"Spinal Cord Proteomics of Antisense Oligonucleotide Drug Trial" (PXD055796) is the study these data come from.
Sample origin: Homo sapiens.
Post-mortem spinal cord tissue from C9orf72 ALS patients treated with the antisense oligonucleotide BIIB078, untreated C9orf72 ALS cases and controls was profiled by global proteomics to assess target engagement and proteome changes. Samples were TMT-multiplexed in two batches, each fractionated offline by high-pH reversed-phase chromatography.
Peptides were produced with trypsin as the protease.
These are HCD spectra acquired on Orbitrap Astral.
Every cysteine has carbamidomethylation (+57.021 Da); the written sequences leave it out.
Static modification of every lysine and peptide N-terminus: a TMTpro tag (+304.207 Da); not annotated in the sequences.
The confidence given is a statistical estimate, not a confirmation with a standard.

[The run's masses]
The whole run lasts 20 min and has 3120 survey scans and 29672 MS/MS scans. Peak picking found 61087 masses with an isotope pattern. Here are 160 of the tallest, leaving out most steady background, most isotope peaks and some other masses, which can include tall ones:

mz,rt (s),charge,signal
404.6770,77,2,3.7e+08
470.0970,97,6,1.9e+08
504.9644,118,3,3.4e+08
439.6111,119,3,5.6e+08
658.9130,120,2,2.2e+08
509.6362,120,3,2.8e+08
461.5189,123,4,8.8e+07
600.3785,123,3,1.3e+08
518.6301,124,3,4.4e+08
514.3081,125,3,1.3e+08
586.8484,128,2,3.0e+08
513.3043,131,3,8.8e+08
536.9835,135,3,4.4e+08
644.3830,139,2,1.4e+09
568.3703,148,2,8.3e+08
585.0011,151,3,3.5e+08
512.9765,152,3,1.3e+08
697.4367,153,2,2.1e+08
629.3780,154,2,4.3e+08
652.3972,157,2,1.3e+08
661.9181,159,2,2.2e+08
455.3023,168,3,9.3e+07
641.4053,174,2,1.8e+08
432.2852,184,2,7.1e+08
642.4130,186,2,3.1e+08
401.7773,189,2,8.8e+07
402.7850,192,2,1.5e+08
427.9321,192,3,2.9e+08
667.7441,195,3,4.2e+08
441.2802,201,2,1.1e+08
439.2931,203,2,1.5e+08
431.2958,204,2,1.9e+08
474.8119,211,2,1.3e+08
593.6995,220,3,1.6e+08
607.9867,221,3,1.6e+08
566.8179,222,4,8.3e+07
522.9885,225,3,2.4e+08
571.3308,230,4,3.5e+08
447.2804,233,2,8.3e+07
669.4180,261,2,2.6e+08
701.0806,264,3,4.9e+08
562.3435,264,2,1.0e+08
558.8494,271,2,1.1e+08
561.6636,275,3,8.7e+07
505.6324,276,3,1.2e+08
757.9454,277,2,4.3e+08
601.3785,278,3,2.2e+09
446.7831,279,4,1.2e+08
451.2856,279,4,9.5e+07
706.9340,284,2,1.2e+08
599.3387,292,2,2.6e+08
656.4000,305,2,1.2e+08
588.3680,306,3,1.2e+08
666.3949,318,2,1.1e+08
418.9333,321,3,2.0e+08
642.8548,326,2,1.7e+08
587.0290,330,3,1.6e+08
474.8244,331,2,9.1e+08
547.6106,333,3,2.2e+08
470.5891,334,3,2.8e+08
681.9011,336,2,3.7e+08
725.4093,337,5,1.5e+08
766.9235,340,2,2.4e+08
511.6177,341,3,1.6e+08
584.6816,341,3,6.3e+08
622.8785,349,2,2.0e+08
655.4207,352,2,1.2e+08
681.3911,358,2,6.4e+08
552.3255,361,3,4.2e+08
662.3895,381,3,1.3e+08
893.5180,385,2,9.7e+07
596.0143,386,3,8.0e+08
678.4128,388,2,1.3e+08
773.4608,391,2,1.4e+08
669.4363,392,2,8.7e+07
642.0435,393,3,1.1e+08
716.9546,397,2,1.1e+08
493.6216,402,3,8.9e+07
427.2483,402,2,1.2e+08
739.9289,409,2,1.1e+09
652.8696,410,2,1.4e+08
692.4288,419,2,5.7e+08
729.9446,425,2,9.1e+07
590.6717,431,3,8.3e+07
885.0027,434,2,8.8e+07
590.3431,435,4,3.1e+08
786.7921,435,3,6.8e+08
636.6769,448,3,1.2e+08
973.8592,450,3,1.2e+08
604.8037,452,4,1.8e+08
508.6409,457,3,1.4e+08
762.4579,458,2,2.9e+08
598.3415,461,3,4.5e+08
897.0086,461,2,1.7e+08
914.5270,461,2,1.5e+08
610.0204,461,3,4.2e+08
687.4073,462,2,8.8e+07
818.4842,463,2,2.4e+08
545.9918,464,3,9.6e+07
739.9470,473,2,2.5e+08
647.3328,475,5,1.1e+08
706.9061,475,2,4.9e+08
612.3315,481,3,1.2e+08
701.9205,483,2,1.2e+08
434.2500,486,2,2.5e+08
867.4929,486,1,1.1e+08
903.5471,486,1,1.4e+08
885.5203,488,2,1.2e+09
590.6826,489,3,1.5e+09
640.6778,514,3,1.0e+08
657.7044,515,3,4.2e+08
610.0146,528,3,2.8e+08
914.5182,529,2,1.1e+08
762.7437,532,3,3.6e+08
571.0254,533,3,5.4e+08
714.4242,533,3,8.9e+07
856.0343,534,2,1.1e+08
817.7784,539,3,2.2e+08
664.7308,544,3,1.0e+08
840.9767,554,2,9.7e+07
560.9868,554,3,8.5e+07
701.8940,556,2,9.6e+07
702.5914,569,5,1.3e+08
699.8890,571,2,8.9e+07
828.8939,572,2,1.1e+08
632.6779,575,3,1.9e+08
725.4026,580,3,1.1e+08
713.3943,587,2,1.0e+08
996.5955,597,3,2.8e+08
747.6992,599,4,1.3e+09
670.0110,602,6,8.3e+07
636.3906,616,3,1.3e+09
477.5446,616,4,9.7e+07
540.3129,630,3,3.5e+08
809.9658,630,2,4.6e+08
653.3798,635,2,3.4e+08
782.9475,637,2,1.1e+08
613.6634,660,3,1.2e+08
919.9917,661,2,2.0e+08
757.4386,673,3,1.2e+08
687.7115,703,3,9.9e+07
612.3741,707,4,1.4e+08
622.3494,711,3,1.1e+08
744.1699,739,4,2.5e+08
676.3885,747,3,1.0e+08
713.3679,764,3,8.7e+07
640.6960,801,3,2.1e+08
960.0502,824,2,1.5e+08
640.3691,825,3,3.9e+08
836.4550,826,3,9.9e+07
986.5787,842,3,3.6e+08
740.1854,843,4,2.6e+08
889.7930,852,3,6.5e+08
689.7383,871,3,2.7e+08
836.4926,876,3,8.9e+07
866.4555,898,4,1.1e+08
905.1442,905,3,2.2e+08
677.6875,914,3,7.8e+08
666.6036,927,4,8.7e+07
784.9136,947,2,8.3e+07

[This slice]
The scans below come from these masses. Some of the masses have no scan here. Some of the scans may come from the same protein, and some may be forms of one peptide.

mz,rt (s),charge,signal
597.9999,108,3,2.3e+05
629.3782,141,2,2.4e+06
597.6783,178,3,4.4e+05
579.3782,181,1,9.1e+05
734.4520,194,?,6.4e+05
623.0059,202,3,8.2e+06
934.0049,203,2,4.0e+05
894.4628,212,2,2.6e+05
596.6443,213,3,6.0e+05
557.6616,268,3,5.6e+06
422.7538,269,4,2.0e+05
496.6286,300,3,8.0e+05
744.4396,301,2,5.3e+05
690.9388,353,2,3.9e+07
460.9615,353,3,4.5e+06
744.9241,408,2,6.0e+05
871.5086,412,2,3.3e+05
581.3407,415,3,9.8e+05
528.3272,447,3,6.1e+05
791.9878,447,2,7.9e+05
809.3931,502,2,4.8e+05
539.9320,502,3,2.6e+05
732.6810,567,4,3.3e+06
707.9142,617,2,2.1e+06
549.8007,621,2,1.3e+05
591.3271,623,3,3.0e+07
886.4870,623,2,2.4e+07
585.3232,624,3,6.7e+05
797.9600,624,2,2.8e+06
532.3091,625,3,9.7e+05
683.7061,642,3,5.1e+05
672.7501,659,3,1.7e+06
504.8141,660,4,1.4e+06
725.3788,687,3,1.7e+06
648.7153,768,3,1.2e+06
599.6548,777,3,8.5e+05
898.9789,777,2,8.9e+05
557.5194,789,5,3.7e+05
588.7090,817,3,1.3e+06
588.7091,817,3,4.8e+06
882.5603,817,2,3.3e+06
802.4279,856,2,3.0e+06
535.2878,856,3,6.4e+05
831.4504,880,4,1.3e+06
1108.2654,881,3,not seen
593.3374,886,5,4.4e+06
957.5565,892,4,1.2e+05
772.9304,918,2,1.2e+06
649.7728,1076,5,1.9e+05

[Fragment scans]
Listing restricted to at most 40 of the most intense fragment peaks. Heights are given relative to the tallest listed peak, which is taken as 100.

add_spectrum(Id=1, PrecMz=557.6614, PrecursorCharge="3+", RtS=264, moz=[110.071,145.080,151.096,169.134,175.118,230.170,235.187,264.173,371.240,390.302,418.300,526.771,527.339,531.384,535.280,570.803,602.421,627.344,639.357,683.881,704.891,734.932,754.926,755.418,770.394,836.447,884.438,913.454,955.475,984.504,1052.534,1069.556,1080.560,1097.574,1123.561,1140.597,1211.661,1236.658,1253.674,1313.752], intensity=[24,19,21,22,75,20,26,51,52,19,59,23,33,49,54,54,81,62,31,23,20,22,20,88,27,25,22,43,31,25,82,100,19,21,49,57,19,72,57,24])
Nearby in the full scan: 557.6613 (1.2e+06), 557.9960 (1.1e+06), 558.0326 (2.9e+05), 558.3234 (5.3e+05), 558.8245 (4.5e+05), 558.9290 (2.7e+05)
Top candidate: IIAPANMERPVR, 99%
Peak assignments:
y9 1069.556
y9-NH3 1052.534
b3 602.421
y1 175.118
y11-NH3 1236.658
y11 2+ 627.344
b1 418.300
y10 1140.597
y11 1253.674
y10 2+ 570.803
y9 2+ 535.280
y3 371.240
y4 2+ 264.173
y10-NH3 1123.561
b2 531.384
y4 527.339
y8-NH3 955.475
y5-NH3 639.357
y6-NH3 770.394
y9-NH3 2+ 526.771
y7-NH3 884.438
a1 390.302

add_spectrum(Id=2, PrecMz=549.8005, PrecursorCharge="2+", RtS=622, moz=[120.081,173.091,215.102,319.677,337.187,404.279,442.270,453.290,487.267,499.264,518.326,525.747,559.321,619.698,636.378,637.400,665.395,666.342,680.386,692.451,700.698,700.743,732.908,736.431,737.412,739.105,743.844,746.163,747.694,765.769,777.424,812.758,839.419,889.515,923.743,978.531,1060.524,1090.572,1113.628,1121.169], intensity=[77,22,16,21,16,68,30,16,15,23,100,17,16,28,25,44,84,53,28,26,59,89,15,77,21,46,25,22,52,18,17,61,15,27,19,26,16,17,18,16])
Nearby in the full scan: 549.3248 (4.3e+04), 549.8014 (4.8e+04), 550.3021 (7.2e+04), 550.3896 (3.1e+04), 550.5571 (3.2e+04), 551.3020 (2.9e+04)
Top candidate: VNFAMNV, 80%
Peak assignments:
b2 518.326
b3 665.395
immonium F 120.081
b4 736.431
b1 404.279
a3 637.400
y2-NH3 215.102

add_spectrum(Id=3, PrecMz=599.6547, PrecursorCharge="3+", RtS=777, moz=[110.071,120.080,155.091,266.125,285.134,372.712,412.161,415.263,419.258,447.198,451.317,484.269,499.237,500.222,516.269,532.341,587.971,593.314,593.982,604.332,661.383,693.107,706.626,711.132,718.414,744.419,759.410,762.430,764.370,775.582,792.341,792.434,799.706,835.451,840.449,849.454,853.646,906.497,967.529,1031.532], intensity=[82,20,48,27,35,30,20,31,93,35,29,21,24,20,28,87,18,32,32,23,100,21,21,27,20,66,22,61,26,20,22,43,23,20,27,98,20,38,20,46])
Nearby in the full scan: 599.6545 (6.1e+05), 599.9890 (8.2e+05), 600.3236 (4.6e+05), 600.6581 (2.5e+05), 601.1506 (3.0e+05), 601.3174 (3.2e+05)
Top candidate: NIETIINTFHQY, 99%
Peak assignments:
b3 661.383
b1 419.258
b2 532.341
immonium H 110.071
b10 2+ 744.419
b4 762.430
y3 447.198
internal FH 285.134
p-NH3 3+ 593.982
internal HQ 266.125
internal NTFH 500.222
immonium F 120.080

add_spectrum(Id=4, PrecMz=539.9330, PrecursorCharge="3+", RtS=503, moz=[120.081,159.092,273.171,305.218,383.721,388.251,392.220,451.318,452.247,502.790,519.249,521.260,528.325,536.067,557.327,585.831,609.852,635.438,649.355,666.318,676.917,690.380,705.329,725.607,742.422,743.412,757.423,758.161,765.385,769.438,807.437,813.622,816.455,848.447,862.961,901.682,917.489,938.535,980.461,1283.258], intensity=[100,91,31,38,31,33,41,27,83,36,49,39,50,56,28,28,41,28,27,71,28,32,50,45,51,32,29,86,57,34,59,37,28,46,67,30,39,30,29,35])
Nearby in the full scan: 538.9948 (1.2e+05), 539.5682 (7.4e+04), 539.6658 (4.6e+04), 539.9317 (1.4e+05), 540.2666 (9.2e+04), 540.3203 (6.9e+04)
Top candidate: M(+15.99)WFQWSEQR, 95%
Peak assignments:
immonium F 120.081
immonium W 159.092
b1 452.247
y5 705.329
y4 519.249
y7 980.461

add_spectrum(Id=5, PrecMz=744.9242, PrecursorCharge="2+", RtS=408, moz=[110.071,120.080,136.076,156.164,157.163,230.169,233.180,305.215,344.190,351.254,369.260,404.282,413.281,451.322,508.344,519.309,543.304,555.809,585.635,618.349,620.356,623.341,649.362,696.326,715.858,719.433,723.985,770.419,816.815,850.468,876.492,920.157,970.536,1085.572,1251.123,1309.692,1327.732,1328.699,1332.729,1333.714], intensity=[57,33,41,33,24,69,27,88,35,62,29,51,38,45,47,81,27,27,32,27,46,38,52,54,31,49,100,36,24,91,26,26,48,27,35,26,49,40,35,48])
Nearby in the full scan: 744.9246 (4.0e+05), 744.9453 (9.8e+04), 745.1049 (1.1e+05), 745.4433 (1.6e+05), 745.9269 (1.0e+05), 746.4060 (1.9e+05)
Top candidate: VDTVMMGK, 99%
Peak assignments:
b5 850.468
tag ion 305.215
b2 519.309
b1 404.282
b4 719.433
y6 970.536
y2 508.344
b3 620.356
y1 451.322
y4 770.419
y7 1085.572

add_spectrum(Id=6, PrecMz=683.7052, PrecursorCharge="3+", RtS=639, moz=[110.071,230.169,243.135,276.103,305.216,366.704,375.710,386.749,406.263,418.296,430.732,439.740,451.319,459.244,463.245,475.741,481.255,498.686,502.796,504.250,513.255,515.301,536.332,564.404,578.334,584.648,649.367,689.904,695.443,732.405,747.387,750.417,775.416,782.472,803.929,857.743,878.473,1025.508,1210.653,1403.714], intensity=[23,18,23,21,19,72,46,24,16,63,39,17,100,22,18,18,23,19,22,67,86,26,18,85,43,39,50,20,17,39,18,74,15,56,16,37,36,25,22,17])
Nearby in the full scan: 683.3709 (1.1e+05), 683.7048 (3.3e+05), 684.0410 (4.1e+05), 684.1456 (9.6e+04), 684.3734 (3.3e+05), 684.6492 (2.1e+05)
Top candidate: ICATQM(+15.99)LESMIK, 99%
Peak assignments:
y1 451.319
y2 564.404
b4 750.417
b1 418.296
y4 782.472
b3 649.367
b2 578.334
b4-H2O 732.405
b5 878.473
b6 1025.508
internal LE 243.135
internal QM(+15.99) 276.103
tag ion 305.216
y3 695.443

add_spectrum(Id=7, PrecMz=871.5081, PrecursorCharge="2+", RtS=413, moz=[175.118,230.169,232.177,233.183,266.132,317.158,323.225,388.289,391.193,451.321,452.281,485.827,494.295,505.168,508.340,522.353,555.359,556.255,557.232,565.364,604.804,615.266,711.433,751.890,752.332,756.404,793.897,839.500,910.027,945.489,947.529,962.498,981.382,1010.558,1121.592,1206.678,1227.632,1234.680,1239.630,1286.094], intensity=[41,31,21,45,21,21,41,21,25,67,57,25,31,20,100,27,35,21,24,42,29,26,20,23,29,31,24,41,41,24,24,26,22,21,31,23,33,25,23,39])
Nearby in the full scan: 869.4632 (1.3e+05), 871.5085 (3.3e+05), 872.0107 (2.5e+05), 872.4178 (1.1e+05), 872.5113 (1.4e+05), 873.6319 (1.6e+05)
Top candidate: FLEQNGQLGK, 99%
Peak assignments:
y2 508.340
y1 451.321
b1 452.281
b2 565.364
b7 1121.592
b8 1234.680
a8 1206.678

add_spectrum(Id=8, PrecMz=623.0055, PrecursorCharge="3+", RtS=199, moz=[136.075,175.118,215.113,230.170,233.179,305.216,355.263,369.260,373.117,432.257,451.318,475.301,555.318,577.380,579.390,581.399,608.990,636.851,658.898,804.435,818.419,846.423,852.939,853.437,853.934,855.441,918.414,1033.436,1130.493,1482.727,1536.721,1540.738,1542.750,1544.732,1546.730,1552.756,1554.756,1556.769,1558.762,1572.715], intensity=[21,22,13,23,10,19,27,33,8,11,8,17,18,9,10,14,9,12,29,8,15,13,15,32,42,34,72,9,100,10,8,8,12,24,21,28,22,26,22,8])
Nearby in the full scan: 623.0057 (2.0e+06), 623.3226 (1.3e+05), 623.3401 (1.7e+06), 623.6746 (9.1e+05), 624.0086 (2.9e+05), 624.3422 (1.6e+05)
Top candidate: KPDCYYSIGR, 99%
Peak assignments:
y9 1130.493
y7 918.414
b1 2+ 369.260
y1 175.118
immonium Y 136.075
tag ion 305.216
b4 2+ 555.318
b3 2+ 475.301
y2-NH3 215.113
b5 2+ 636.851
y4 432.257
y8 1033.436
internal PDC 373.117

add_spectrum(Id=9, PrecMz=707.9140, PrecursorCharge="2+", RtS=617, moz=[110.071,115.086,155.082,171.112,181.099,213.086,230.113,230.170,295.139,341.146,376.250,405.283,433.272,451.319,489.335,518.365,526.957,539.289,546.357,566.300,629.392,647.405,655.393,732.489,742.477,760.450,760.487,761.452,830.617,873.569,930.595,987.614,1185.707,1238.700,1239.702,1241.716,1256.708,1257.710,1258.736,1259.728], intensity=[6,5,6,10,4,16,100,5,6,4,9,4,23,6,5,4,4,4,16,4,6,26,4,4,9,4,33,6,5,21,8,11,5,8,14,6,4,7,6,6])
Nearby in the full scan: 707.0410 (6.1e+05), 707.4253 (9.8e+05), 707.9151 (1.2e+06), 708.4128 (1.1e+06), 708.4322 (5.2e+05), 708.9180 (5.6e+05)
Top candidate: QLTLLGGPTPN, 99%
Peak assignments:
y2 230.113
b4 760.487
b3 647.405
b1 433.272
b5 873.569
y2-NH3 213.086
b2 546.357
b7 987.614
internal LG 171.112
b4-H2O 742.477
b6 930.595
b3-H2O 629.392
internal GP 155.082
b9 1185.707
a2 518.365
a1 405.283
a4 732.489

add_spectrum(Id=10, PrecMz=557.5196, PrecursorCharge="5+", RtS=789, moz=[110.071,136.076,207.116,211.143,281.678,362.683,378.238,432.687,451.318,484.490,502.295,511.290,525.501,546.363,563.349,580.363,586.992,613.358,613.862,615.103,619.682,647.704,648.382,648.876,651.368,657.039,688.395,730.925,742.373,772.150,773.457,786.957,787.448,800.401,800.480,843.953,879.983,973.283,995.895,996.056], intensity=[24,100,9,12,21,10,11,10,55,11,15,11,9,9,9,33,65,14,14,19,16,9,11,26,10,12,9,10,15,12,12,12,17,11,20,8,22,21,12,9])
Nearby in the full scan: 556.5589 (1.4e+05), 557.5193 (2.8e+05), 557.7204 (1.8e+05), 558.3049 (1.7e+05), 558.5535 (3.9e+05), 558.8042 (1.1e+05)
Top candidate: VTIHLEDLAPHLDPLAYEK at M+1, 70%
Peak assignments:
immonium Y 136.076
b13 3+ 586.992
y1 451.318
y2 580.363
b9 2+ 648.876
immonium H 110.071
b13 2+ 879.983
y2-H2O 2+ 281.678
b8 2+ isotope 613.862
b8 2+ 613.358
internal PL 211.143
b15 3+ 657.039
b4 2+ 378.238
b10-H2O 2+ 688.395

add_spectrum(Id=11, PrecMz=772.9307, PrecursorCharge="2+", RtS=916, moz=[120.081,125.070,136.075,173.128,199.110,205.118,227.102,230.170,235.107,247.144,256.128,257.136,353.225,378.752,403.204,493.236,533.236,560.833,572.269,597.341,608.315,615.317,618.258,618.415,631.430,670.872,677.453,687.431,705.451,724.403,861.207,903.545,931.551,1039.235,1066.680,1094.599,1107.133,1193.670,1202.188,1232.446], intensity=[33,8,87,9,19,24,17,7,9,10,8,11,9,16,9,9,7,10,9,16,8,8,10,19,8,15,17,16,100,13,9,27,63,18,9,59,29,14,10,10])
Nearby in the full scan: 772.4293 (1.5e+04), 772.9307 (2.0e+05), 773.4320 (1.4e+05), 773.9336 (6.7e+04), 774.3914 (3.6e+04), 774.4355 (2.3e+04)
Top candidate: ISLSPEYVFSV, 99%
Peak assignments:
b4 705.451
immonium Y 136.075
b6 931.551
b7 1094.599
immonium F 120.081
a6 903.545
y2 205.118
b3 618.415
internal PE 227.102
a4 677.453
b4-H2O 687.431
b8 1193.670
internal VF 247.144
internal FS 235.107

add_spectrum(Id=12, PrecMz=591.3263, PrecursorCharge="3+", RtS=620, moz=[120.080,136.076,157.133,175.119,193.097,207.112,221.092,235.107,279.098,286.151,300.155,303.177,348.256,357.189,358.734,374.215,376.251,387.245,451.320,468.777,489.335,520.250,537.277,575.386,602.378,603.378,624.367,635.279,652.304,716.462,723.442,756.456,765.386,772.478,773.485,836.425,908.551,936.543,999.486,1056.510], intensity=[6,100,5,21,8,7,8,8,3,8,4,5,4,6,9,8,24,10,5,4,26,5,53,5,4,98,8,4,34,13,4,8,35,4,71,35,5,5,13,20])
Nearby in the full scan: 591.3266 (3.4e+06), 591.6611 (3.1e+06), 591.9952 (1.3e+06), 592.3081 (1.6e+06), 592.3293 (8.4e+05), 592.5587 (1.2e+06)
Top candidate: ALNLGYALDYAQR, 99%
Peak assignments:
immonium Y 136.076
b3 603.378
b5 773.485
y4 537.277
y6 765.386
y7 836.425
y5 652.304
b2 489.335
b1 376.251
y1 175.119
y9 1056.510
b4 716.462
y8 999.486
y2-NH3 286.151
b5-NH3 756.456
y3 374.215
internal GY 221.092
internal GY-CO 193.097
internal YA 235.107
internal YA-CO 207.112
y3-NH3 357.189
a6 908.551
a3 575.386
b6 936.543
y2 303.177
y4-NH3 520.250
y5-NH3 635.279
a1 348.256
internal ALD 300.155
internal DY 279.098

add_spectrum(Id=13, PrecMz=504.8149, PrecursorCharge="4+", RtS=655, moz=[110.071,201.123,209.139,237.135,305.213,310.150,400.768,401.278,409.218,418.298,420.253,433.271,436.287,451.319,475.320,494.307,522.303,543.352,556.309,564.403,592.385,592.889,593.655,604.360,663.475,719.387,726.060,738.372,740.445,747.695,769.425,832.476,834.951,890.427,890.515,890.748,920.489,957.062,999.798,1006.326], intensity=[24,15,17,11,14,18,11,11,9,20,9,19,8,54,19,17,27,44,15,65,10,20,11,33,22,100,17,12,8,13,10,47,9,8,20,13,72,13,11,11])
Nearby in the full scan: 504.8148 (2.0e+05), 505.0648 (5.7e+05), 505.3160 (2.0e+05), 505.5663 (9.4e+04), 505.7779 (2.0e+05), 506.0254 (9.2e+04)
Top candidate: LGEDIVITAHVLK, 99%
Peak assignments:
b4 719.387
y2 564.403
y1 451.319
b5 832.476
y7 2+ 543.352
b3 604.360
immonium H 110.071
y3 663.475
b1 418.298
y8 2+ 592.889
b2 475.320
internal TAH 310.150
internal HV-CO 209.139
tag ion 305.213
internal HV 237.135
y4 2+ 400.768
internal TAHV 409.218
y5 2+ 436.287

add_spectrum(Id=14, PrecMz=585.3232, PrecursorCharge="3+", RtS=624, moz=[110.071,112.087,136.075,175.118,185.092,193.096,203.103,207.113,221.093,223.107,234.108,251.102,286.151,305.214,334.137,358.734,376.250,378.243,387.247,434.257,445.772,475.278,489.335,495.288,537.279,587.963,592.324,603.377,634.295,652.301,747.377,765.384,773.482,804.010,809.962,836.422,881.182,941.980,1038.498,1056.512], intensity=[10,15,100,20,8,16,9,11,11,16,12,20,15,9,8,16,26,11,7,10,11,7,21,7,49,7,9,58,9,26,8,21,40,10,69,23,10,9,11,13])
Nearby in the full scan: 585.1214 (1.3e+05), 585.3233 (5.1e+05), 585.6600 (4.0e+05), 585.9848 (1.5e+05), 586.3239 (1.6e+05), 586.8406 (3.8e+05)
Top candidate: unknown

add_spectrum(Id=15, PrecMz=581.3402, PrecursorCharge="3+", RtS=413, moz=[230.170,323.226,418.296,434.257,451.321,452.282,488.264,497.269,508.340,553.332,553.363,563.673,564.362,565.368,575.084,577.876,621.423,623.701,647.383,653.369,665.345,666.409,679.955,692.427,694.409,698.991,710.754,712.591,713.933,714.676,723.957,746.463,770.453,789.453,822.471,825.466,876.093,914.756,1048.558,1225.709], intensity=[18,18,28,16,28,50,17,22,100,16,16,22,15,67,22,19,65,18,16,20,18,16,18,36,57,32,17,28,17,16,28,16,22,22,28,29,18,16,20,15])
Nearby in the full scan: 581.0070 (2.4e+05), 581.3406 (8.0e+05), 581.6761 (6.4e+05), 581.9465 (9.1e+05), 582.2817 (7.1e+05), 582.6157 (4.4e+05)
The same neutral mass as scan 7, at another charge and at about the same time. Recurring here: scan 7's b1, b2, y1 and y2.
Top candidate: FLEQNGQLGK, 99%
Peak assignments:
y2 508.340
b2 565.368
y3 621.423
b3 694.409
b1 452.282
b4 822.471
y1 451.321
a3 666.409

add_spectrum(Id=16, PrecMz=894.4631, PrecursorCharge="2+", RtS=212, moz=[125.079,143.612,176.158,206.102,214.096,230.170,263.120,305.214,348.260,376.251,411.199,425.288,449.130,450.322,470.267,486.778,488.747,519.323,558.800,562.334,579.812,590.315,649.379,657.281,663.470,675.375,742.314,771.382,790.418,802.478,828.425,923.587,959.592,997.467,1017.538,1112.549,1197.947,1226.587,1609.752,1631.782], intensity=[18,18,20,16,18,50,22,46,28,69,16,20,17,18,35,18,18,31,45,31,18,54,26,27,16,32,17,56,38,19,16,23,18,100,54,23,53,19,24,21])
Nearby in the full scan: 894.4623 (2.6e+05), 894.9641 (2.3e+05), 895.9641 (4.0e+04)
Top candidate: AWNNQVCCK, 99%
Peak assignments:
b1 376.251
y3 771.382
b6 1017.538
tag ion 305.214
b4 790.418
b2 562.334
a1 348.260
y6 1112.549
y7 1226.587

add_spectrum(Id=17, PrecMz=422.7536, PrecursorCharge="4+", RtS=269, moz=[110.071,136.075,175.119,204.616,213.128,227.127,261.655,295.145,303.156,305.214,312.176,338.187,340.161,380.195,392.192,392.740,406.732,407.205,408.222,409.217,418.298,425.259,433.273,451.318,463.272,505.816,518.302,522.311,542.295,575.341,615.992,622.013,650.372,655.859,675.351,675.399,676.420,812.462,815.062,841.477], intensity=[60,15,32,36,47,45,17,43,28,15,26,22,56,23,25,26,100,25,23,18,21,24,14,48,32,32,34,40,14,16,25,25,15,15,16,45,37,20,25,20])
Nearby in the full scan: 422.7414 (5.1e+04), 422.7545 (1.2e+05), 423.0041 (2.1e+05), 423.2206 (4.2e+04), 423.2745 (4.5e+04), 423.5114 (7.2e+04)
Top candidate: QIEHLIQPLHR, 99%
Peak assignments:
b4 2+ 406.732
immonium H 110.071
b3 675.399
y4 522.311
y1 175.119
b5 2+ 463.272
y2 312.176
y3 425.259
internal IEH 380.195
b4 812.462
b7-NH3 2+ 575.341
tag ion 305.214
y5 650.372
b1 433.273

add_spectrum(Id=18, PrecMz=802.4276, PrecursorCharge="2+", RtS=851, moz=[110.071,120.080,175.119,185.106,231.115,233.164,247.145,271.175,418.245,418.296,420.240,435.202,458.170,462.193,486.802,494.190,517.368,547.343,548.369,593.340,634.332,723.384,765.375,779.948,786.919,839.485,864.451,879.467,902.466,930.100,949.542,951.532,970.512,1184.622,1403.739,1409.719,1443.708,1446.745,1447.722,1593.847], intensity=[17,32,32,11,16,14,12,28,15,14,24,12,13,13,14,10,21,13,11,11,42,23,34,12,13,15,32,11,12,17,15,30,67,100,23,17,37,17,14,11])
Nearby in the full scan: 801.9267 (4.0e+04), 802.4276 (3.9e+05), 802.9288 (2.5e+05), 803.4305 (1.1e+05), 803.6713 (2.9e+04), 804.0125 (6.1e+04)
Top candidate: DVDMVFASFIR, 99%
Peak assignments:
y10 1184.622
y8 970.512
b3 634.332
b4 765.375
y1 175.119
immonium F 120.080
b5 864.451
y2-NH3 271.175
b1 420.240
y6-NH3 723.384
internal MV 231.115
y3-NH3 418.245
y7 839.485
internal VF 247.145
y5 593.340

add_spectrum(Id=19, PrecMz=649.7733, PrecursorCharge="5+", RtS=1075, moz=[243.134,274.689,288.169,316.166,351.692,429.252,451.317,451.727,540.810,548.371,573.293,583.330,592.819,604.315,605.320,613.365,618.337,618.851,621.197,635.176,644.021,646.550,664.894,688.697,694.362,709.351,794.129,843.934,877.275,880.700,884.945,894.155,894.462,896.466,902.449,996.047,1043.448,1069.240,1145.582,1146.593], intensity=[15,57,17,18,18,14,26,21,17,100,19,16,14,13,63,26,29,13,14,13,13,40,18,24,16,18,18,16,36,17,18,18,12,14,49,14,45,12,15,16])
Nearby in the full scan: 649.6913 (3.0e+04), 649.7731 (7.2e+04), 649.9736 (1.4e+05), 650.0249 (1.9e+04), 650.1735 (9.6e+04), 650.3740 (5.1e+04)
Top candidate: NADPAELEQIVLSPAFILAAESLPK, 60%
Peak assignments:
y2 548.371
b3 605.320
y2 2+ 274.689
b6 902.449
y1 451.317
internal PAFILA 613.365
internal PAF 316.166
internal PAFI 429.252

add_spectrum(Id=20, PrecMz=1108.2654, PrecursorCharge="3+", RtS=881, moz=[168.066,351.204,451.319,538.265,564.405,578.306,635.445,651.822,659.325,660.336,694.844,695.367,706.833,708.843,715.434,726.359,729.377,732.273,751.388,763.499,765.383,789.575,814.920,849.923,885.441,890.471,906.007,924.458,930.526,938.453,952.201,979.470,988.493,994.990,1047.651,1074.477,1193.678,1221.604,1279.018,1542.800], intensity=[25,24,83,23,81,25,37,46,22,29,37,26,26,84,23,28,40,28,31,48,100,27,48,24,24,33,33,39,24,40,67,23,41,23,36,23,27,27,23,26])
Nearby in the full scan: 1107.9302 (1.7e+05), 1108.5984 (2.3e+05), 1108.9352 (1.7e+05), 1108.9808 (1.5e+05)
Top candidate: QFDQDHNINLVSMEVTVNAVAGALK at M+1, 99%
Peak assignments:
b10 2+ 765.383
b9 2+ 708.843
y1 451.319
y2 564.405
b11 2+ 814.920
y5 763.499
b8 2+ 651.822
b5 938.453
y3 635.445
y8 1047.651
b19-H2O 2+ 1221.604
b3 695.367
b12-NH3 2+ 849.923
b6 2+ 538.265
b14-H2O 2+ 979.470

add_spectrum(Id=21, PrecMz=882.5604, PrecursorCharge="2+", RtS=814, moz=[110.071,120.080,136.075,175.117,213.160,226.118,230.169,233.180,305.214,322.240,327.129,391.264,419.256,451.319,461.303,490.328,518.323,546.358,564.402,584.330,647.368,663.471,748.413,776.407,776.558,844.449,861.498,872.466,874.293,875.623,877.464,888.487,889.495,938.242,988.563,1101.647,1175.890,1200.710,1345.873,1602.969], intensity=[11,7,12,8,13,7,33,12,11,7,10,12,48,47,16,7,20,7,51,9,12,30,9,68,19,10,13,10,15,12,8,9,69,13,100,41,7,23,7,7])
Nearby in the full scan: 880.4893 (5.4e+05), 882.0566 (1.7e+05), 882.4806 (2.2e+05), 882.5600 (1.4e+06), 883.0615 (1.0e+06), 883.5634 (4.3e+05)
Top candidate: NVEELVIVLK, 99%
Peak assignments:
b6 988.563
b5 889.495
b4 776.407
y2 564.402
b1 419.256
y1 451.319
b7 1101.647
y3 663.471
b8 1200.710
b2 518.323
y4 776.558
a5 861.498
internal LV 213.160
a1 391.264
y5 875.623
b3 647.368
tag ion 305.214
b5-NH3 872.466
a4 748.413
a2 490.328

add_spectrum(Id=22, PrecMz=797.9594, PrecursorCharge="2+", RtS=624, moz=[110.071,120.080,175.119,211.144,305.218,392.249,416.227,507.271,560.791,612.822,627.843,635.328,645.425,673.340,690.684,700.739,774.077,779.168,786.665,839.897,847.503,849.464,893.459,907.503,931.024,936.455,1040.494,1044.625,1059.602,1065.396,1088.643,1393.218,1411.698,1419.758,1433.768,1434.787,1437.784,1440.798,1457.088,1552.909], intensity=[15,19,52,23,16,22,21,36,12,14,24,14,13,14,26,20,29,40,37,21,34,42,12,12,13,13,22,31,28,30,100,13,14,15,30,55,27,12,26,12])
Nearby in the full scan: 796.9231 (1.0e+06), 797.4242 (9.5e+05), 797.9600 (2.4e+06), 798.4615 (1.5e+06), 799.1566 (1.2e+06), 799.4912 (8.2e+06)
Top candidate: SDAGITPLFLTR, 99%
Peak assignments:
y10 1088.643
y1 175.119
b6 849.464
b2 507.271
y7 847.503
b8 1059.602
b1 392.249
immonium F 120.080
b4 635.328

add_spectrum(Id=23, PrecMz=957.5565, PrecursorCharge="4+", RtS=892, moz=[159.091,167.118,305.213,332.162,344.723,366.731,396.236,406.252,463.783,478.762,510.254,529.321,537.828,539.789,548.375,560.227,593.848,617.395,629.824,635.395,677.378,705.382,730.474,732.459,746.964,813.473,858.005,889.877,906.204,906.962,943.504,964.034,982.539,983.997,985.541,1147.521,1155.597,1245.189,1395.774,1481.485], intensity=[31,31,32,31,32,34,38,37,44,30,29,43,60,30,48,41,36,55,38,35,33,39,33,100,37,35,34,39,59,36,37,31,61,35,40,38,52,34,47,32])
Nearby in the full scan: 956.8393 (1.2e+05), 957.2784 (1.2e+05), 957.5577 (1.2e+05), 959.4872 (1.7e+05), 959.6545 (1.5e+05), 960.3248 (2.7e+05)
Top candidate: LQAAATLTEVAN(+0.98)GIESLGVKPDLPPPPSK, 35%
Peak assignments:
y4 732.459
b3 617.395
y6 2+ 463.783
b2-NH3 529.321
y5-H2O 2+ 406.252
y3 635.395
y4 2+ 366.731
tag ion 305.213

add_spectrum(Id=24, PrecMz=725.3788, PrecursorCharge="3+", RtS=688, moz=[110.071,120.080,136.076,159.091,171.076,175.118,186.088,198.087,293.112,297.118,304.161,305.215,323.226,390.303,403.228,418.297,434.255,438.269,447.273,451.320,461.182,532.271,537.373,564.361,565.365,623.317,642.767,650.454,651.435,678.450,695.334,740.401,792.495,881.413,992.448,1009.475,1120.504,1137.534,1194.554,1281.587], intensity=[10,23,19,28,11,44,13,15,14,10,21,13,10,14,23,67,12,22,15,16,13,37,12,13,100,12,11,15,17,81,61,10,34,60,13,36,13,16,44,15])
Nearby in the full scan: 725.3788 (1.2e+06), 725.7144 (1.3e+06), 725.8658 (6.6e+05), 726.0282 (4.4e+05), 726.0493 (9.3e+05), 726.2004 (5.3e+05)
Top candidate: LFLNTSGQQWYEVER, 99%
Peak assignments:
b2 565.365
b3 678.450
b1 418.297
y5 695.334
y6 881.413
y9 1194.554
y1 175.118
y4 532.271
y7 1009.475
b4 792.495
immonium W 159.091
y3 403.228
immonium F 120.080
y2 304.161
immonium Y 136.076
y8 1137.534
a3 650.454
y10 1281.587
internal YE 293.112
a1 390.303
internal GQ 186.088
y7-NH3 992.448
tag ion 305.215
y8-NH3 1120.504
a2 537.373

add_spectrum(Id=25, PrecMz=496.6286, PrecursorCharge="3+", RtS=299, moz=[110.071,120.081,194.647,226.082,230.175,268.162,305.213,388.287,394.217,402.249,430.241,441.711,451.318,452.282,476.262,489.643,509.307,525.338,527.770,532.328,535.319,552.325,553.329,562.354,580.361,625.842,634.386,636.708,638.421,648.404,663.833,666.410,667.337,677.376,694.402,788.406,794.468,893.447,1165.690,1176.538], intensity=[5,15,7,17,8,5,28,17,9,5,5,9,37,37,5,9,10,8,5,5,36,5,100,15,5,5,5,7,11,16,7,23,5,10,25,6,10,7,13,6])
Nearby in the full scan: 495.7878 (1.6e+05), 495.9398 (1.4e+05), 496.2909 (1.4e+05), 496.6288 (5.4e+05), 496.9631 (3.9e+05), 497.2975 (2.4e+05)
Top candidate: FTIQNEK, 99%
Peak assignments:
b2 553.329
y1 451.318
b1 452.282
b2-H2O 535.319
tag ion 305.213
y3 694.402
b3 666.410
b3-H2O 648.404
immonium F 120.081
y2-H2O 562.354
a3 638.421
b4 794.468
y3-NH3 677.376
a2 525.338
y2 580.361

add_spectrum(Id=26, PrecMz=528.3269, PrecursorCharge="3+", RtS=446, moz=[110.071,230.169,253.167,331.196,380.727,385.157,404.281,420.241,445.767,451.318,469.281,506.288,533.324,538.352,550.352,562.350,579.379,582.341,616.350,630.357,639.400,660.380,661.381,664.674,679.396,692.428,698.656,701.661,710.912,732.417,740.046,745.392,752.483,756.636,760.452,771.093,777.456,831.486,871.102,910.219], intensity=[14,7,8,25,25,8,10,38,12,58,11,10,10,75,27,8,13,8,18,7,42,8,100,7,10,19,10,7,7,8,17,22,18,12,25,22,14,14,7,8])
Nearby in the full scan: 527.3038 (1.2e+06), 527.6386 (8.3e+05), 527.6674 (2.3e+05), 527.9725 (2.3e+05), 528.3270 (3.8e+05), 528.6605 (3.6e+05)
Top candidate: N(+0.98)LQVALTSK, 99%
Peak assignments:
b3 661.381
y2 538.352
y1 451.318
y3 639.400
b1 420.241
b4 760.452
y4 752.483
b5 831.486
b2 533.324

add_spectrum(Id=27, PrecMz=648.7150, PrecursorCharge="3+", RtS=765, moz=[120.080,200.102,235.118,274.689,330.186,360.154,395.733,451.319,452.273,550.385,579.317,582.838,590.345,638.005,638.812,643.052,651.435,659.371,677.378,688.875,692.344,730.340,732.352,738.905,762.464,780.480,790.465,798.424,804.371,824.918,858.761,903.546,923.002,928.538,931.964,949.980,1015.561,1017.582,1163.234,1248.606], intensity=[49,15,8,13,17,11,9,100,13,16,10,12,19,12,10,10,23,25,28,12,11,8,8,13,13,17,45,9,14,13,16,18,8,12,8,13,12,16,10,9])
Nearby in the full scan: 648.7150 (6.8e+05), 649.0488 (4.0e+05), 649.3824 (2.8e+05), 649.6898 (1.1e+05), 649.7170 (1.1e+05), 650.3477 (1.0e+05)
Top candidate: AVDSLLNFETVK, 99%
Peak assignments:
y1 451.319
immonium F 120.080
b5 790.465
b4 677.378
b4-H2O 659.371
y3 651.435
b3 590.345
b6 903.546
y4 780.480
b7 1017.582
y2 550.385
y4-H2O 762.464

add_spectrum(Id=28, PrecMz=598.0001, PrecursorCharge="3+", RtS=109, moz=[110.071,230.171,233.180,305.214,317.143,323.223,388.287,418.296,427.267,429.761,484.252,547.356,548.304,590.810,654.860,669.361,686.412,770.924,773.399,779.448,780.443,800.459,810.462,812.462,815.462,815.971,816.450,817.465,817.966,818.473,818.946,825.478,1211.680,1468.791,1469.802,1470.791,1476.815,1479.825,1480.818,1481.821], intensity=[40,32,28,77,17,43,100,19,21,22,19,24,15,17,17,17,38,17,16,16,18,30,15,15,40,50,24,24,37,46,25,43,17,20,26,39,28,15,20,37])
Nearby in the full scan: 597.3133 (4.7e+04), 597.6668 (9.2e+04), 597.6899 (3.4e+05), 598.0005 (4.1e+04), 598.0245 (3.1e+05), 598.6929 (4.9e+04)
Top candidate: not identified

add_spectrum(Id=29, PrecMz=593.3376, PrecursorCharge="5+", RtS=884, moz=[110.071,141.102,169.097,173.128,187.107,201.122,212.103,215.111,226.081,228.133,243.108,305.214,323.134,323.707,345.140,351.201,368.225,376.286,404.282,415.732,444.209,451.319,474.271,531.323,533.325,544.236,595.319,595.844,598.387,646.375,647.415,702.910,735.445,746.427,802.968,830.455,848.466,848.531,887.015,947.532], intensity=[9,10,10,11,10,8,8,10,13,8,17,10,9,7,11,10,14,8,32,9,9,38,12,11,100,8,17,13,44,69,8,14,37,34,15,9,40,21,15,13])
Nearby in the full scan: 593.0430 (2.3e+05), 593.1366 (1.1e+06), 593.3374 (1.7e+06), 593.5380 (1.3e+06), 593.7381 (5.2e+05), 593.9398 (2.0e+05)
Top candidate: VELSDVQNPAISITENVLHFK at M+1, 99%
Peak assignments:
b2 533.325
y2 598.387
b5 848.466
y1 451.319
y3 735.445
y10 2+ 746.427
b1 404.282
y4 848.531
internal QN 243.108
y13 2+ 887.015
y11 2+ 802.968
y9 2+ 702.910
y3 2+ 368.225
y7 2+ 595.844
b6 947.532
internal LS-CO 173.128
internal TEN 345.140
y6 2+ 531.323
internal PA 169.097
internal PA-CO 141.102
tag ion 305.214
internal QN-CO 215.111
internal TENV 444.209
b5-H2O 830.455
immonium H 110.071
a1 376.286
internal VQ 228.133
internal NP 212.103
internal LS 201.122

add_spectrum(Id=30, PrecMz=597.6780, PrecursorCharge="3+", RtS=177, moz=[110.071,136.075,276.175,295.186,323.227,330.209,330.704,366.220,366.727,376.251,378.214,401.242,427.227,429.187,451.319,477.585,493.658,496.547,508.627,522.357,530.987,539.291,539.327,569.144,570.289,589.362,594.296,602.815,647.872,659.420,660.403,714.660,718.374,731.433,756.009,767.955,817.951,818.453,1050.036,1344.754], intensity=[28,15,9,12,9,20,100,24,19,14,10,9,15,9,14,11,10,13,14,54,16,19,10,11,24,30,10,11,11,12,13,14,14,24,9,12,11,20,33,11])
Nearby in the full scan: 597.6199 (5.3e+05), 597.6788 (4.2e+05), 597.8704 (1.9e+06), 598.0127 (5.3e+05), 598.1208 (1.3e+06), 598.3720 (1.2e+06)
Top candidate: AAAAAAAAQMHAK, 99%
Peak assignments:
y2 522.357
b4 589.362
immonium H 110.071
b6 731.433
y3 2+ 330.209
b1 376.251
y1 451.319
b5 660.403
y3 659.420
y11 1344.754

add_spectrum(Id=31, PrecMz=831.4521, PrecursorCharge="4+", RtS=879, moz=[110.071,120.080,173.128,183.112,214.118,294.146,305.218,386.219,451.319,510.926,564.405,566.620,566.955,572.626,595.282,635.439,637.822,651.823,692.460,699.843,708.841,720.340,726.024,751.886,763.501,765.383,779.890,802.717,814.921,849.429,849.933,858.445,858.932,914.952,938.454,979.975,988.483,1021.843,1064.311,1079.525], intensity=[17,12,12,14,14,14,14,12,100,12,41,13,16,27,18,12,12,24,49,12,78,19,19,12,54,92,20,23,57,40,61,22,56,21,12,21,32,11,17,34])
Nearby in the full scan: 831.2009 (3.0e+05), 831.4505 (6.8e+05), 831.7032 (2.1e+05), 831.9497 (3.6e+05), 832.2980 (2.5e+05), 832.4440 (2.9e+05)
Top candidate: QFDQDHNINLVSMEVTVNAVAGALK at M+1, 98%
Peak assignments:
y1 451.319
b10 2+ 765.383
b9 2+ 708.841
b12-NH3 2+ 849.933
b11 2+ 814.921
y5 763.501
y4 692.460
y2 564.405
b12-H2O 2+ 849.429
b16-H2O 2+ 1079.525
b14 2+ 988.483
b8 2+ 651.823
b12 2+ 858.445
b13-H2O 2+ 914.952
b14-NH3 2+ 979.975
b7 2+ 595.282
immonium H 110.071
internal VN 214.118
y3 635.439
immonium F 120.080
b5 938.454
b9-H2O 2+ 699.843

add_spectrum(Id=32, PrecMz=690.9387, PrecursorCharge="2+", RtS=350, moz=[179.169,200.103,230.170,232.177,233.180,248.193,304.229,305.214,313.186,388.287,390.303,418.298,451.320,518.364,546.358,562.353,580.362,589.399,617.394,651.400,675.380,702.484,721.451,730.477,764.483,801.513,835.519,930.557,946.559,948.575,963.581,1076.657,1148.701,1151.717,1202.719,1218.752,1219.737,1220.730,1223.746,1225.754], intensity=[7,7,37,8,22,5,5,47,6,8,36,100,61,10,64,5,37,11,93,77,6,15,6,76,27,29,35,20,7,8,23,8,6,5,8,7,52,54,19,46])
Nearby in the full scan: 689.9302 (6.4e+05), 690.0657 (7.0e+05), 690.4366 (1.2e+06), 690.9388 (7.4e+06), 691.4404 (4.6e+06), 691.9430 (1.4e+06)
Top candidate: LQAIAEK, 99%
Peak assignments:
b1 418.298
b3 617.394
y3 651.400
b4 730.477
b2 546.358
y1 451.320
tag ion 305.214
y2 580.362
a1 390.303
y5 835.519
b5 801.513
y4 764.483
y6 963.581
b6 930.557
a4 702.484
a3 589.399
a2 518.364
y6-NH3 946.559
internal QA 200.103
internal QAI 313.186
y2-H2O 562.353

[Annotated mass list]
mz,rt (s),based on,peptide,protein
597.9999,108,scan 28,unknown,-
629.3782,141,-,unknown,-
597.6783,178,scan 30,AAAAAAAAQMHAK,MTCL3
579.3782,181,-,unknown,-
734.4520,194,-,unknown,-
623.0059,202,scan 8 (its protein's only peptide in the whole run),KPDCYYSIGR,CPM (rests on one peptide)
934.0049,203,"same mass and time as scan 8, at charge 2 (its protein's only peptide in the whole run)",KPDCYYSIGR,CPM (rests on one peptide)
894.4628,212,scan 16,AWNNQVCCK,HCFC1
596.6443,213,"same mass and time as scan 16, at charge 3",AWNNQVCCK,HCFC1
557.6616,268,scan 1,IIAPANMERPVR,ABI1
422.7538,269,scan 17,QIEHLIQPLHR,SYNE1
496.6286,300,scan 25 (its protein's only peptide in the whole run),FTIQNEK,PLSCR1 (rests on one peptide)
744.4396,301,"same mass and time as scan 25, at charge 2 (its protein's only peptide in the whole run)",FTIQNEK,PLSCR1 (rests on one peptide)
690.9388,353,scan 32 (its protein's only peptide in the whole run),LQAIAEK,PALM (or a close relative) (rests on one peptide)
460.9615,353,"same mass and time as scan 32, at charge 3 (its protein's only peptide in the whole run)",LQAIAEK,PALM (or a close relative) (rests on one peptide)
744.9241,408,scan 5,VDTVMMGK,SYNE1
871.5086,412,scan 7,FLEQNGQLGK,SYNE1
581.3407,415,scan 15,FLEQNGQLGK,SYNE1
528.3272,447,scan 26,N(+0.98)LQVALTSK,COL6A3
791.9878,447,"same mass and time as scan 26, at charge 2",N(+0.98)LQVALTSK,COL6A3
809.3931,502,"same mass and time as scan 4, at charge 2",M(+15.99)WFQWSEQR,SURF4
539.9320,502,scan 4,M(+15.99)WFQWSEQR,SURF4
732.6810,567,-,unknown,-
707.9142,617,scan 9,QLTLLGGPTPN,COL6A3
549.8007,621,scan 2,VNFAMNV (uncertain),"PKM, if the peptide is right"
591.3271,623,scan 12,ALNLGYALDYAQR,COL6A3
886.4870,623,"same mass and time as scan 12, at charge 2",ALNLGYALDYAQR,COL6A3
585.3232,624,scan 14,unknown,-
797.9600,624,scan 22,SDAGITPLFLTR,COL6A3
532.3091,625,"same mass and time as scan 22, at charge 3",SDAGITPLFLTR,COL6A3
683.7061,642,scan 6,ICATQM(+15.99)LESMIK,PKM
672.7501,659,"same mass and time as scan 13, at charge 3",LGEDIVITAHVLK,ACOT13
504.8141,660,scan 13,LGEDIVITAHVLK,ACOT13
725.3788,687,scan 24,LFLNTSGQQWYEVER,CPNE3
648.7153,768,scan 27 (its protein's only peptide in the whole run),AVDSLLNFETVK,ABCB6 (rests on one peptide)
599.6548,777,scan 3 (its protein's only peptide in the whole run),NIETIINTFHQY,S100A9 (rests on one peptide)
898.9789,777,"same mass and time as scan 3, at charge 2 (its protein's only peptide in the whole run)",NIETIINTFHQY,S100A9 (rests on one peptide)
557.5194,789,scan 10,VTIHLEDLAPHLDPLAYEK at M+1 (uncertain),"SYNE1, if the peptide is right"
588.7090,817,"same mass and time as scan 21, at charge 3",NVEELVIVLK,COPB1
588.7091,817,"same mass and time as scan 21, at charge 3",NVEELVIVLK,COPB1
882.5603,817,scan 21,NVEELVIVLK,COPB1
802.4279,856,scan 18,DVDMVFASFIR,PKM
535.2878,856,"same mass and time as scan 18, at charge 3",DVDMVFASFIR,PKM
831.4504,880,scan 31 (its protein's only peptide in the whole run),QFDQDHNINLVSMEVTVNAVAGALK at M+1,ARHGAP5 (rests on one peptide)
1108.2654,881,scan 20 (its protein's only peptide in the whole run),QFDQDHNINLVSMEVTVNAVAGALK at M+1,ARHGAP5 (rests on one peptide)
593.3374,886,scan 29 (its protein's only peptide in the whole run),VELSDVQNPAISITENVLHFK at M+1,HACD3 (rests on one peptide)
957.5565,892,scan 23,LQAAATLTEVAN(+0.98)GIESLGVKPDLPPPPSK (only a guess),"HCFC1, if the peptide is right"
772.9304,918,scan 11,ISLSPEYVFSV,COL6A3
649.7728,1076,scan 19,NADPAELEQIVLSPAFILAAESLPK (uncertain),"COL6A3, if the peptide is right"

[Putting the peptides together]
- Scans 5, 7, 15 and 17: 3 peptides of Nesprin-1 (SYNE1, Q8NF91). These scans cover residues 364-374, 3738-3745 and 5486-5495 of its 8797 residues. Scan 10 may belong here too.
- Scans 6 and 18: 2 peptides of Pyruvate kinase PKM (PKM, P14618). These scans cover residues 236-246 and 325-336 of its 531 residues. Scan 2 may belong here too.
- Scans 9, 11, 12, 22 and 26: 5 peptides of Collagen alpha-3(VI) chain (COL6A3, P12111). These scans cover residues 913-925, 1097-1107, 1381-1391, 2475-2483 and 2534-2545 of its 3177 residues. Scan 19 may belong here too.